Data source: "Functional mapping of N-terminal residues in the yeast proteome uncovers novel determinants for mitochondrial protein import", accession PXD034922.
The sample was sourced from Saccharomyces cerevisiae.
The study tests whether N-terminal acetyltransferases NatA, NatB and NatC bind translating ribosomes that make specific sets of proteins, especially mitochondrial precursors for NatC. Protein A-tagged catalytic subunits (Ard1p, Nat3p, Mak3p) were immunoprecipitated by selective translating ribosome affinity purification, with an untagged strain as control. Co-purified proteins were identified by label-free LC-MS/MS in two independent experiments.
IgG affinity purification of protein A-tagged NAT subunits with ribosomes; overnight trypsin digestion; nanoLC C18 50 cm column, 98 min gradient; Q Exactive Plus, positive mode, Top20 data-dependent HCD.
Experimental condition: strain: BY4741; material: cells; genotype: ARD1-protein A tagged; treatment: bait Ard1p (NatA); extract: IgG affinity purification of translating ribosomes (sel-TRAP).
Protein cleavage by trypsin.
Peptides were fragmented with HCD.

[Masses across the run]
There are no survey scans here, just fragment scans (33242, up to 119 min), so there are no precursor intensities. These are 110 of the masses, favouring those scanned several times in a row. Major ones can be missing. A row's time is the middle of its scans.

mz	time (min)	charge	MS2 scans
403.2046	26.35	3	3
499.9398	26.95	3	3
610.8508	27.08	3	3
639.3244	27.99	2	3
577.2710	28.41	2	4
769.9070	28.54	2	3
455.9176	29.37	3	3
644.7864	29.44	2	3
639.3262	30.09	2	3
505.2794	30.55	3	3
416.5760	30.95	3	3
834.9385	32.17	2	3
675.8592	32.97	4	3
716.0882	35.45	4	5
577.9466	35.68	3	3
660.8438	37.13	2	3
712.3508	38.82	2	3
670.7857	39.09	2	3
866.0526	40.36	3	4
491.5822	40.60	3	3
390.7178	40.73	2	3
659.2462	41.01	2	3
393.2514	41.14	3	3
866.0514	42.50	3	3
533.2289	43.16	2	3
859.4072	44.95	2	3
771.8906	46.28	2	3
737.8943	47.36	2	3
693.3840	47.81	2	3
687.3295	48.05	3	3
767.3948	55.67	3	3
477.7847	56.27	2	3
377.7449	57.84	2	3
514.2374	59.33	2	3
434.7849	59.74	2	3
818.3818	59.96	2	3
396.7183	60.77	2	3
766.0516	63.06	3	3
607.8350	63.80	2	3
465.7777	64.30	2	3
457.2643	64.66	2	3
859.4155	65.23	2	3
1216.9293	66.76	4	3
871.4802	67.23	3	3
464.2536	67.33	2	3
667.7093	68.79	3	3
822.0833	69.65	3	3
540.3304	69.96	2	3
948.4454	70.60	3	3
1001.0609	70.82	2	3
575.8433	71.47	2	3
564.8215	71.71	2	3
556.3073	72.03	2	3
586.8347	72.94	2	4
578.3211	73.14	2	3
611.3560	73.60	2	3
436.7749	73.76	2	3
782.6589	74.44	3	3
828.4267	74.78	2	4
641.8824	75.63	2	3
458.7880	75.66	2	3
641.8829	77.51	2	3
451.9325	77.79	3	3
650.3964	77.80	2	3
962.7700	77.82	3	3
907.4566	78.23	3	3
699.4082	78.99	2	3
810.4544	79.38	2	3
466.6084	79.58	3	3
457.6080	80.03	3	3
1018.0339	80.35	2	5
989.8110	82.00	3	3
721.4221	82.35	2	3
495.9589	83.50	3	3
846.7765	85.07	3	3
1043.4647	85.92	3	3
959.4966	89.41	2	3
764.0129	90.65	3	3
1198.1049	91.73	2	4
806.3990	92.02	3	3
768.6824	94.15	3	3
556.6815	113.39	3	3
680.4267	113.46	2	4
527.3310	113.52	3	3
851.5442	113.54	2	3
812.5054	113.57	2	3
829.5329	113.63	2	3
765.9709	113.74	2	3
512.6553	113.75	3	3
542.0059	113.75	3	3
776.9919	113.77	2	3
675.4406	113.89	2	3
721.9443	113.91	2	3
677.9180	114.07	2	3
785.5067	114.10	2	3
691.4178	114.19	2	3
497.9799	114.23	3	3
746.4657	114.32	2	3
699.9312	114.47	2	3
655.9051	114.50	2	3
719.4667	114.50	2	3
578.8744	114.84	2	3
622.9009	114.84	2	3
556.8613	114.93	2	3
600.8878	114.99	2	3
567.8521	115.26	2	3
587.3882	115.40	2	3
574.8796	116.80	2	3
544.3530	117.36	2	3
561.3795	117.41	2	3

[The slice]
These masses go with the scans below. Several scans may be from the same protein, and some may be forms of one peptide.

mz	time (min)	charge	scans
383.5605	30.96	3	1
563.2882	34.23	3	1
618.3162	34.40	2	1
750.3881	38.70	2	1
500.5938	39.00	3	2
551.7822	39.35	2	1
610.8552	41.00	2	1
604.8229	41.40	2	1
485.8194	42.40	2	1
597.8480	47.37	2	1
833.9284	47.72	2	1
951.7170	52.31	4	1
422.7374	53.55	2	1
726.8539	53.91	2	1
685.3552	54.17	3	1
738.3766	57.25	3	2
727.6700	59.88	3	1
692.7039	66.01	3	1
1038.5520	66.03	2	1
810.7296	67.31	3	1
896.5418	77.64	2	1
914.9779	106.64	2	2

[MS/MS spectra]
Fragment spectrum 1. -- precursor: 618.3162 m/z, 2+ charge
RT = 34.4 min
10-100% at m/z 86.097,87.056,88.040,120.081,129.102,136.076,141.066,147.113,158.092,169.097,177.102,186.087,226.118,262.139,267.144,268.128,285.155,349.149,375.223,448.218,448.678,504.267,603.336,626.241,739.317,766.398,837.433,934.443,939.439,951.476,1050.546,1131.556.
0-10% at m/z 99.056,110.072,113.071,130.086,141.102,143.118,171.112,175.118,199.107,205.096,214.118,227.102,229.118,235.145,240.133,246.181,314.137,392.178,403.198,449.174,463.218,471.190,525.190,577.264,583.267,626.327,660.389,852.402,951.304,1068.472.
Ions assigned: 147.113 y1 +K; 262.139 y2 +D; 375.223 y3 +L; 504.267 y4 +E; 603.336 y5 +V; 766.398 y6 +Y; 837.433 y7 +A; 951.476 y8 +N; 1050.546 y9 +V; 186.087 b2 +NA; 285.155 b3 +V; 129.102 y1-H2O; 130.086 y1-NH3; 934.443 y8-NH3; 267.144 b3-H2O; 268.128 b3-NH3; 87.056 a1; 158.092 a2; 143.118 int(AV-CO); 171.112 int(AV); 214.118 int(VN); 229.118 int(VE); 349.149 int(NAY); 448.218 int(VNAY); 463.218 int(AYVE); 86.097 imm L/I; 88.040 imm D; 136.076 imm Y
Proposed peptides: {"NAVNAYVELDK": "99%"}

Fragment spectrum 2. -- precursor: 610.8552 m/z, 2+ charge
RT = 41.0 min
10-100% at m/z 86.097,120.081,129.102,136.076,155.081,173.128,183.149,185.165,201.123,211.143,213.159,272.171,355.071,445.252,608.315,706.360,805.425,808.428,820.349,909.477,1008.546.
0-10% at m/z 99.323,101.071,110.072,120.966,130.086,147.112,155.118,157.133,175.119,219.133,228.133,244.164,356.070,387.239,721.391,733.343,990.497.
Ions assigned: 175.119 y1 +R; 445.252 y4 +GVN; 608.315 y5 +Y; 721.391 y6 +I; 808.428 y7 +S; 909.477 y8 +T; 1008.546 y9 +V; 213.159 b2 +VL; 185.165 a2; 173.128 int(VT-CO); 201.123 int(VT); 86.097 imm L/I; 136.076 imm Y
Proposed peptides: {"VLVTSIYGVNR": "99%"}

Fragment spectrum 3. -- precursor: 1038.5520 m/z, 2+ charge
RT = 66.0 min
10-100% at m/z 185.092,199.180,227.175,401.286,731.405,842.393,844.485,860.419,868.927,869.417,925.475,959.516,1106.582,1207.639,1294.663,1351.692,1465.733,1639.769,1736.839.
Ions assigned: 401.286 y3 +IIR; 731.405 y6 +TND; 844.485 y7 +I; 959.516 y8 +D; 1106.582 y9 +F; 1207.639 y10 +T; 1294.663 y11 +S; 1351.692 y12 +G; 1465.733 y13 +N; 1639.769 y15 +SS; 1736.839 y16 +P; 868.927 y16 2+; 925.475 y17 2+ +L; 227.175 b2 +IL; 860.419 y16-NH3 2+; 199.180 a2; 185.092 int(PS)
Proposed peptides: {"ILLPSSNGSTFDITNDIIR": "99%"}

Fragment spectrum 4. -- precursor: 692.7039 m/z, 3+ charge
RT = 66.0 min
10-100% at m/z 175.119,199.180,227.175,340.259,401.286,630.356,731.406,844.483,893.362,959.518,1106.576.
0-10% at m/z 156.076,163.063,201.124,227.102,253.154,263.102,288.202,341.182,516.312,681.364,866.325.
The same neutral mass as scan 3, in a different charge state and at about the same time. Recurring here: that scan's b2, y3, y6, y7, y8 and y9.
Ions assigned: 175.119 y1 +R; 288.202 y2 +I; 401.286 y3 +I; 516.312 y4 +D; 630.356 y5 +N; 731.406 y6 +T; 844.483 y7 +I; 959.518 y8 +D; 1106.576 y9 +F; 227.175 b2 +IL; 340.259 b3 +L; 199.180 a2; 263.102 int(FD)
Proposed peptides: {"ILLPSSNGSTFDITNDIIR": "99%"}

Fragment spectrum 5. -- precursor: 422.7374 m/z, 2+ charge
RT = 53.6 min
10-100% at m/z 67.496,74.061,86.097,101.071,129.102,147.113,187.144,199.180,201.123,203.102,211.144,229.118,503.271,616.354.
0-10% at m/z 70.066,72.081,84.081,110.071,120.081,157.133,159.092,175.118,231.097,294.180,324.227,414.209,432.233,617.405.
Ions assigned: 175.118 y1 +R; 432.233 y3 +AW; 503.271 y4 +A; 616.354 y5 +L; 229.118 b2 +DL; 201.123 a2; 86.097 imm L/I; 159.092 imm W
Proposed peptides: {"DLLAAWR": "95%"}

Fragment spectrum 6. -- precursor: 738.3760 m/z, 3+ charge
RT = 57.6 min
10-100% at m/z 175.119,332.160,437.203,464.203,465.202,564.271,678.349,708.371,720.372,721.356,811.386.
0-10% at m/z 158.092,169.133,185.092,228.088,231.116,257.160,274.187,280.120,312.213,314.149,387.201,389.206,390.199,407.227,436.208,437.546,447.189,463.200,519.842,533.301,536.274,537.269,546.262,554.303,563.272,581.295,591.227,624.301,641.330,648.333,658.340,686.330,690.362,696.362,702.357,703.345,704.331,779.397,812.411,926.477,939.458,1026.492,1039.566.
Ions assigned: 175.119 y1 +R; 533.301 y5; 648.333 y6 +D; 811.386 y7 +Y; 939.458 y8 +Q; 1026.492 y9 +S; 779.397 b7; 390.199 b7 2+; 926.477 b8 +F; 1039.566 b9 +L; 158.092 y1-NH3
Proposed peptides: {"EIARPPDFLFSQYDTGISR as its M+1 isotope": "99%"}

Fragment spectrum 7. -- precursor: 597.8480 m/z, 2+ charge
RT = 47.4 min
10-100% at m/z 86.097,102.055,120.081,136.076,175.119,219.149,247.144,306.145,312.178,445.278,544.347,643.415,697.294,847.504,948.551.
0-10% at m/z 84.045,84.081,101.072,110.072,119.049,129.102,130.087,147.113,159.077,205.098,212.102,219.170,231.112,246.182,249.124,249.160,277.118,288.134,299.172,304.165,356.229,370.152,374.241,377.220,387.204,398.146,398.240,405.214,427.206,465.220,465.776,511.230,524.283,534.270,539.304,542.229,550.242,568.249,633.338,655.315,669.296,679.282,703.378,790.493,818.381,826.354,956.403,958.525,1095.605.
Ions assigned: 147.113 y1 +K; 246.182 y2 +V; 374.241 y3 +Q; 445.278 y4 +A; 544.347 y5 +V; 643.415 y6 +V; 847.504 y8 +GF; 948.551 y9 +T; 247.144 b2 +VF; 405.214 b4 +TG; 129.102 y1-H2O; 130.087 y1-NH3; 356.229 y3-H2O; 465.776 y9-H2O 2+; 539.304 y10-H2O 2+; 387.204 b4-H2O; 534.270 b5-H2O; 633.338 b6-H2O; 219.149 a2; 377.220 a4; 159.077 int(TG); 205.098 int(GF); 231.112 int(FT-H2O); 249.124 int(FT); 288.134 int(FTG-H2O); 299.172 int(VAQ); 304.165 int(GFV); 306.145 int(FTG); 398.240 int(VVAQ); 84.045 imm Q-NH3; 84.081 imm K-NH3; 101.072 imm Q; 120.081 imm F
Proposed peptides: {"VFTGFVVAQVK": "99%"}

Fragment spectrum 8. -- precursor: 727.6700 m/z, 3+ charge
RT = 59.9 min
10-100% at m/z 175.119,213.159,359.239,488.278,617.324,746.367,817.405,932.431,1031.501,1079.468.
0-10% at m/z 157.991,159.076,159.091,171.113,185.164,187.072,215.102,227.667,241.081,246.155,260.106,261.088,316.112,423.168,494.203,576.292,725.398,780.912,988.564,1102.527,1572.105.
Ions assigned: 175.119 y1 +R; 246.155 y2 +A; 359.239 y3 +I; 488.278 y4 +E; 617.324 y5 +E; 746.367 y6 +E; 817.405 y7 +A; 932.431 y8 +D; 1031.501 y9 +V; 1102.527 y10 +A; 213.159 b2 +LV; 1079.468 b9; 185.164 a2; 159.076 int(DA-CO); 171.113 int(AV); 187.072 int(DA); 215.102 int(VD); 260.106 int(MQ); 316.112 int(EDA); 423.168 int(MQY); 494.203 int(MQYA)
Proposed peptides: {"LVMQYAEEDAVDAEEEIAR": "99%"}

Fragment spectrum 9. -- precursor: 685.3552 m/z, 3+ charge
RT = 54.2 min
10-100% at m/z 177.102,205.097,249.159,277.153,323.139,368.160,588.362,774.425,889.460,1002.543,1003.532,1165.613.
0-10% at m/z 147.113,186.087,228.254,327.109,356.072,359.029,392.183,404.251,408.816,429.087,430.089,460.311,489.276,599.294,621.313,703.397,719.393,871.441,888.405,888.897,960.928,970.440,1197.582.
Ions assigned: none
Proposed peptides: no peptide assigned

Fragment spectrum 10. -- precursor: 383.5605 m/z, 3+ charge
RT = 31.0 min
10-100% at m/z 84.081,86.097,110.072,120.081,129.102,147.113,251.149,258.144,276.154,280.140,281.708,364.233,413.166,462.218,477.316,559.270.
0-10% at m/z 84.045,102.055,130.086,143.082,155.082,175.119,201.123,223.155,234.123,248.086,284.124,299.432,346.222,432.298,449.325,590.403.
Ions assigned: 147.113 y1 +K; 276.154 y2 +E; 462.218 y4 +GE; 559.270 y5 +P; 280.140 y5 2+; 364.233 b3 +LLH; 477.316 b4 +I; 590.403 b5 +L; 129.102 y1-H2O; 130.086 y1-NH3; 258.144 y2-H2O; 346.222 b3-H2O; 449.325 a4; 155.082 int(PG); 223.155 int(LH-CO); 251.149 int(LH); 284.124 int(PGE); 413.166 int(PGEE); 84.045 imm E-H2O; 84.081 imm K-NH3; 86.097 imm L/I; 102.055 imm E; 110.072 imm H
Proposed peptides: {"LLHILPGEEK": "95%"}

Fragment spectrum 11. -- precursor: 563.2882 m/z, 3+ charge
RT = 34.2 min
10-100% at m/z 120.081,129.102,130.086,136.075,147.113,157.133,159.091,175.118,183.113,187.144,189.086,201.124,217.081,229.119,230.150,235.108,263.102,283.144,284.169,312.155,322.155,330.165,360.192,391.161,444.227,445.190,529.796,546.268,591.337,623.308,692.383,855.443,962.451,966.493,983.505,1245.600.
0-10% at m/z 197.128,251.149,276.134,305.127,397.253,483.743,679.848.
Ions assigned: 147.113 y1 +K; 284.169 y2 +H; 397.253 y3 +L; 591.337 y5 +GH; 692.383 y6 +T; 855.443 y7 +Y; 983.505 y8 +Q; 1245.600 y10 +DF; 623.308 y10 2+; 679.848 y11 2+ +I; 229.119 b2 +LD; 330.165 b3 +T; 129.102 y1-H2O; 130.086 y1-NH3; 483.743 y8-NH3 2+; 312.155 b3-H2O; 201.124 a2; 189.086 int(DT-CO); 217.081 int(DT); 235.108 int(DF-CO); 251.149 int(HL); 263.102 int(DF); 276.134 int(FQ); 391.161 int(DFQ); 445.190 int(DTID); 120.081 imm F; 136.075 imm Y
Proposed peptides: {"LDTIDFQYTGHLHK": "99%"}

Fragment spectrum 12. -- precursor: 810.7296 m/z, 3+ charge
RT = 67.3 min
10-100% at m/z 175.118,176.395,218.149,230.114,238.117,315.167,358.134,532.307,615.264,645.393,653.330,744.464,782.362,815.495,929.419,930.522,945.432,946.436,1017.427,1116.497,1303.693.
Ions assigned: 218.149 y2 +AK; 532.307 y6; 645.393 y7 +L; 744.464 y8 +V; 815.495 y9 +A; 930.522 y10 +D; 230.114 b2 +QT; 946.436 b8-H2O; 315.167 int(NSL); 358.134 int(NQD)
Proposed peptides: {"QTFSWNSLYMNQDAVLGSVAAK": "90%"}

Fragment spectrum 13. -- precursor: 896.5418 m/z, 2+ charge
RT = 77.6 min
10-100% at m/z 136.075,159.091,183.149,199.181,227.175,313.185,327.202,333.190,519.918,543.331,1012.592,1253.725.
Ions assigned: 333.190 y2 +WK; 543.331 y4 +PI; 1012.592 y8; 1253.725 y10 +LQ; 227.175 b2 +IL; 199.181 a2; 313.185 int(VNV); 327.202 int(LVN); 159.091 imm W
Proposed peptides: {"ILVNVLQNELLPIWK": "90%"}

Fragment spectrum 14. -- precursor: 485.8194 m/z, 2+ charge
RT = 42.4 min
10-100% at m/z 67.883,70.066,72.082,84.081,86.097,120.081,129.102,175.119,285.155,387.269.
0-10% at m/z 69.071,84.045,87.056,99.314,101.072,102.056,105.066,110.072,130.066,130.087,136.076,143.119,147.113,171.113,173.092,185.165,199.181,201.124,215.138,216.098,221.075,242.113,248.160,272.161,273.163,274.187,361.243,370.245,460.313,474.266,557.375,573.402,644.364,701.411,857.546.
Ions assigned: 147.113 y1 +K; 248.160 y2 +T; 361.243 y3 +L; 460.313 y4 +V; 573.402 y5 +I; 857.546 y8 +GNL; 171.113 b2 +IG; 285.155 b3 +N; 129.102 y1-H2O; 130.087 y1-NH3; 143.119 a2; 215.138 int(LT); 72.082 imm V; 84.081 imm K-NH3; 86.097 imm L/I; 87.056 imm N
Proposed peptides: {"IGNLIVLTK": "99%"}

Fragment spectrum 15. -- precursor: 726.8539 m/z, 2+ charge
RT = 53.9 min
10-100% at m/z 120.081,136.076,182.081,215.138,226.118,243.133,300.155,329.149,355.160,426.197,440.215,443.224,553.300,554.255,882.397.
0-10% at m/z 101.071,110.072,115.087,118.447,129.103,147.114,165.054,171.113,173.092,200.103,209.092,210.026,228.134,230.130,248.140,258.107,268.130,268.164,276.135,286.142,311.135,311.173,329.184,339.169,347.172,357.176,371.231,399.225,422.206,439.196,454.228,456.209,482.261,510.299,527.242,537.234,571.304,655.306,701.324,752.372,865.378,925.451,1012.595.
Ions assigned: 182.081 y1 +Y; 329.149 y2 +F; 882.397 y7; 243.133 b2 +IE; 300.155 b3 +G; 399.225 b4 +V; 571.304 b6 +AT; 925.451 b9 +PQE; 311.135 y2-H2O; 439.196 y3-H2O; 865.378 y7-NH3; 553.300 b6-H2O; 215.138 a2; 371.231 a4; 171.113 int(VA); 173.092 int(AT); 200.103 int(AQ); 226.118 int(PQ); 228.134 int(GVA); 248.140 int(QF-CO); 258.107 int(QE); 268.130 int(EGV-H2O); 276.135 int(QF); 286.142 int(EGV); 329.184 int(GVAT); 347.172 int(AQF); 355.160 int(PQE); 357.176 int(EGVA); 426.197 int(PQEA); 456.209 int(TPQE); 554.255 int(PQEAQ); 701.324 int(PQEAQF); 101.071 imm Q; 120.081 imm F; 136.076 imm Y
Proposed peptides: {"IEGVATPQEAQFY": "99%"}

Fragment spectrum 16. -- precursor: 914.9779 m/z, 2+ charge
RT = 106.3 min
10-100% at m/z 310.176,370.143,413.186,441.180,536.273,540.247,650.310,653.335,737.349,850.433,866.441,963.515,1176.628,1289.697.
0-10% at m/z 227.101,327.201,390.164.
Ions assigned: 650.310 y5; 850.433 y7 +SI; 963.515 y8 +I; 1176.628 y10 +VN; 866.441 b7
Proposed peptides: {"FFARMVNISIYQPSR": "60%", "anything else": "40%"}

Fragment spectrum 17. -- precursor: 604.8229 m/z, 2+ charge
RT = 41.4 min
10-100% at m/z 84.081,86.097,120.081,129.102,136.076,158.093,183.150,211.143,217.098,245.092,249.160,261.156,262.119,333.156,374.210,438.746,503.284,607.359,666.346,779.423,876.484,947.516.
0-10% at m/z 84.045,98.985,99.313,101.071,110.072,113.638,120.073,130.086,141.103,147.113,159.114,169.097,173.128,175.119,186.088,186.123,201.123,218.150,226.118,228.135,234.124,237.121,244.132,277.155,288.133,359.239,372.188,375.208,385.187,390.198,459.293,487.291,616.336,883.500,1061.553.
Ions assigned: 147.113 y1 +K; 261.156 y2 +N; 390.198 y3 +E; 503.284 y4 +L; 666.346 y5 +Y; 779.423 y6 +I; 876.484 y7 +P; 438.746 y7 2+; 947.516 y8 +A; 1061.553 y9 +N; 262.119 b2 +FN; 333.156 b3 +A; 129.102 y1-H2O; 130.086 y1-NH3; 244.132 y2-NH3; 372.188 y3-H2O; 245.092 b2-NH3; 234.124 a2; 141.103 int(AP-CO); 158.093 int(NA-CO); 169.097 int(AP); 183.150 int(PI-CO); 186.088 int(NA); 211.143 int(PI); 249.160 int(IY-CO); 277.155 int(IY); 374.210 int(PIY); 487.291 int(PIYL); 616.336 int(PIYLE); 84.045 imm E-H2O; 84.081 imm K-NH3; 86.097 imm L/I; 120.081 imm F; 136.076 imm Y
Proposed peptides: {"FNAPIYLENK": "90%"}

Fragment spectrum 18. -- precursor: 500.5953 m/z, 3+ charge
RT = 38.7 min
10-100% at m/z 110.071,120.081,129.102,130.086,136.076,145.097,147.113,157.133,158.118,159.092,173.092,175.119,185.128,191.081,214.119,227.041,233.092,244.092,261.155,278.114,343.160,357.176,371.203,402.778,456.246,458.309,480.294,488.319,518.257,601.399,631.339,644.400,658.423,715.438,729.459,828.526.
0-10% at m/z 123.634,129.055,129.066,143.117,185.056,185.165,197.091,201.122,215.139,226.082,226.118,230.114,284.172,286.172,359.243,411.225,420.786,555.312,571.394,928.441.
Ions assigned: 147.113 y1 +K; 261.155 y2 +N; 518.257 y4 +EQ; 631.339 y5 +L; 214.119 b2 +VN; 343.160 b3 +E; 456.246 b4 +L; 555.312 b5 +V; 129.102 y1-H2O; 130.086 y1-NH3; 371.203 y3-H2O; 928.441 y8-NH3; 197.091 b2-NH3
Proposed peptides: {"VNELVENALEQNK": "99%"}

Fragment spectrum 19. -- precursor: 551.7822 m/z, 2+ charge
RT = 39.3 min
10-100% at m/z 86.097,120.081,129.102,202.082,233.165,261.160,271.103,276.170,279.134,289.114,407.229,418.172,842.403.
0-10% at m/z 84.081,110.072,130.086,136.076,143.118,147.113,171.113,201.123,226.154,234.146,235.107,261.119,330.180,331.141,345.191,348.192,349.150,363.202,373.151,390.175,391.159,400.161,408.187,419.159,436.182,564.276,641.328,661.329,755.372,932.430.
Ions assigned: 279.134 y2 +PY; 407.229 y3 +K; 641.328 y5 +SF; 755.372 y6 +N; 842.403 y7 +S; 261.160 b2 +FI; 348.192 b3 +S; 330.180 b3-H2O; 233.165 a2; 201.123 int(IS); 202.082 int(SN); 226.154 int(KP); 235.107 int(SF); 271.103 int(SNS-H2O); 276.170 int(FK); 289.114 int(SNS); 331.141 int(NSF-H2O); 345.191 int(SFK-H2O); 349.150 int(NSF); 363.202 int(SFK); 436.182 int(SNSF); 84.081 imm K-NH3; 86.097 imm L/I; 120.081 imm F; 136.076 imm Y
Proposed peptides: {"FISNSFKPY": "98%"}

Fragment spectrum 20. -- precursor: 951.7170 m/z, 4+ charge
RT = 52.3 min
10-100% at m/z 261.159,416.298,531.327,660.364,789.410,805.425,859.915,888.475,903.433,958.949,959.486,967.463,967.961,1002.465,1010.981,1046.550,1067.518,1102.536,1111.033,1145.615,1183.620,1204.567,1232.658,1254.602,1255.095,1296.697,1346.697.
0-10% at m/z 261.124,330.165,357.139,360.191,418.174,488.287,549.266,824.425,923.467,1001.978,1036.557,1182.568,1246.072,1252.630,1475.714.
Ions assigned: 416.298 y3 +KIR; 531.327 y4 +D; 660.364 y5 +E; 789.410 y6 +E; 888.475 y7 +V; 1046.550 y9 +SA; 1145.615 y10 +V; 1232.658 y11 +S; 1346.697 y12 +N; 1475.714 y13 +E; 859.915 y15 2+ +NE; 903.433 y16 2+ +S; 967.463 y17 2+ +Q; 1010.981 y18 2+ +S; 1067.518 y19 2+ +L; 1111.033 y20 2+ +S; 1254.602 y23 2+ +TDA; 261.159 b2 +FI; 549.266 b5 +SNS; 824.425 b7 +FK; 1183.620 b10 +PYV; 1296.697 b11 +L; 958.949 y17-NH3 2+; 1001.978 y18-H2O 2+; 1002.465 y18-NH3 2+; 1102.536 y20-NH3 2+; 1246.072 y23-NH3 2+; 261.124 int(PY); 330.165 int(LTD); 360.191 int(PYV); 488.287 int(KPYV); 967.961 y17 2+ iso1; 1255.095 y23 2+ iso1
Proposed peptides: {"FISNSFKPYVLTDASLSQSNEENSVSAVEEDKIR": "99%"}

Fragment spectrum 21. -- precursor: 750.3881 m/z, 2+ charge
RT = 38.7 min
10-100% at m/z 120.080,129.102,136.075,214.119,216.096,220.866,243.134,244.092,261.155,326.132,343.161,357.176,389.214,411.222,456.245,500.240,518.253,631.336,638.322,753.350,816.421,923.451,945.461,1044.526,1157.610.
The same neutral mass as scan 18, in a different charge state and at about the same time. Recurring here: that scan's b2, b3, b4, y2, y4 and y5.
Ions assigned: 261.155 y2 +NK; 389.214 y3 +Q; 518.253 y4 +E; 631.336 y5 +L; 816.421 y7 +NA; 945.461 y8 +E; 1044.526 y9 +V; 1157.610 y10 +L; 214.119 b2 +VN; 343.161 b3 +E; 456.245 b4 +L; 129.102 y1-H2O; 500.240 y4-H2O; 326.132 b3-NH3; 216.096 int(NE-CO); 243.134 int(EL); 244.092 int(NE); 357.176 int(NEL)
Proposed peptides: {"VNELVENALEQNK": "99%"}

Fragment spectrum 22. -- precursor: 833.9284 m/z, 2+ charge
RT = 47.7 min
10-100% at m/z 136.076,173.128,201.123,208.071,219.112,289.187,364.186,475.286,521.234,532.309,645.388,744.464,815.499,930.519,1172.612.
Relative to scan 12, this peptide measures about 763.32 Da lighter. Shared peaks include scan 12's y6, y7, y8, y9 and y10.
Ions assigned: 289.187 y3 +AAK; 475.286 y5 +SV; 532.309 y6 +G; 645.388 y7 +L; 744.464 y8 +V; 815.499 y9 +A; 930.519 y10 +D; 1172.612 y12 +NQ; 201.123 b2 +SL; 364.186 b3 +Y; 173.128 a2; 136.076 imm Y
Proposed peptides: {"SLYMNQDAVLGSVAAK": "99%"}

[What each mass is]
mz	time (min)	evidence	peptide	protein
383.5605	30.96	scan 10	LLHILPGEEK	MRD1
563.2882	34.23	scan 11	LDTIDFQYTGHLHK	BRE5
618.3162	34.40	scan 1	NAVNAYVELDK	MRD1
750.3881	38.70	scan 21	VNELVENALEQNK	KRI1
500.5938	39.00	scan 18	VNELVENALEQNK	KRI1
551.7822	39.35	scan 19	FISNSFKPY	BRE5
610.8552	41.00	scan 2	VLVTSIYGVNR	YJR011C
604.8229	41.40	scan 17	FNAPIYLENK	GAR1
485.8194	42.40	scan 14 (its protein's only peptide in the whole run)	IGNLIVLTK	MPT5 (rests on one peptide)
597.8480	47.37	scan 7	VFTGFVVAQVK	MRD1
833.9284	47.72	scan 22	SLYMNQDAVLGSVAAK	MRD1
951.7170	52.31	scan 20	FISNSFKPYVLTDASLSQSNEENSVSAVEEDKIR	BRE5
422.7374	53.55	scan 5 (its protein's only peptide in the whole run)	DLLAAWR	RRM3 (rests on one peptide)
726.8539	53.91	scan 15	IEGVATPQEAQFY	RPL33B
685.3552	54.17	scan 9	no label	-
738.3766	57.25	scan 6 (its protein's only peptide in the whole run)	EIARPPDFLFSQYDTGISR as its M+1 isotope	PRP21 (rests on one peptide)
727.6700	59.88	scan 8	LVMQYAEEDAVDAEEEIAR	MRD1
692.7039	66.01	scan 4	ILLPSSNGSTFDITNDIIR	BRE5
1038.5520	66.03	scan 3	ILLPSSNGSTFDITNDIIR	BRE5
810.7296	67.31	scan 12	QTFSWNSLYMNQDAVLGSVAAK	MRD1
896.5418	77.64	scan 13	ILVNVLQNELLPIWK	YJR011C
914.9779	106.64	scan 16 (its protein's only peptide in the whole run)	FFARMVNISIYQPSR (uncertain)	YBR076C-A, if the peptide is right (rests on one peptide)

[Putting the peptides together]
- Scans 1, 7, 8, 10, 12 and 22: 6 peptides of Multiple RNA-binding domain-containing protein 1 (MRD1, Q06106). These scans cover residues 398-408, 415-424, 454-475, 685-695 and 833-851 of its 887 residues.
- Scans 2 and 13: 2 peptides of Uncharacterized protein YJR011C (YJR011C, P47086). These scans cover residues 125-135 and 189-203 of its 261 residues.
- Scans 3, 4, 11, 19 and 20: 4 peptides of UBP3-associated protein BRE5 (BRE5, P53741). These scans cover residues 83-96 and 121-173 of its 515 residues.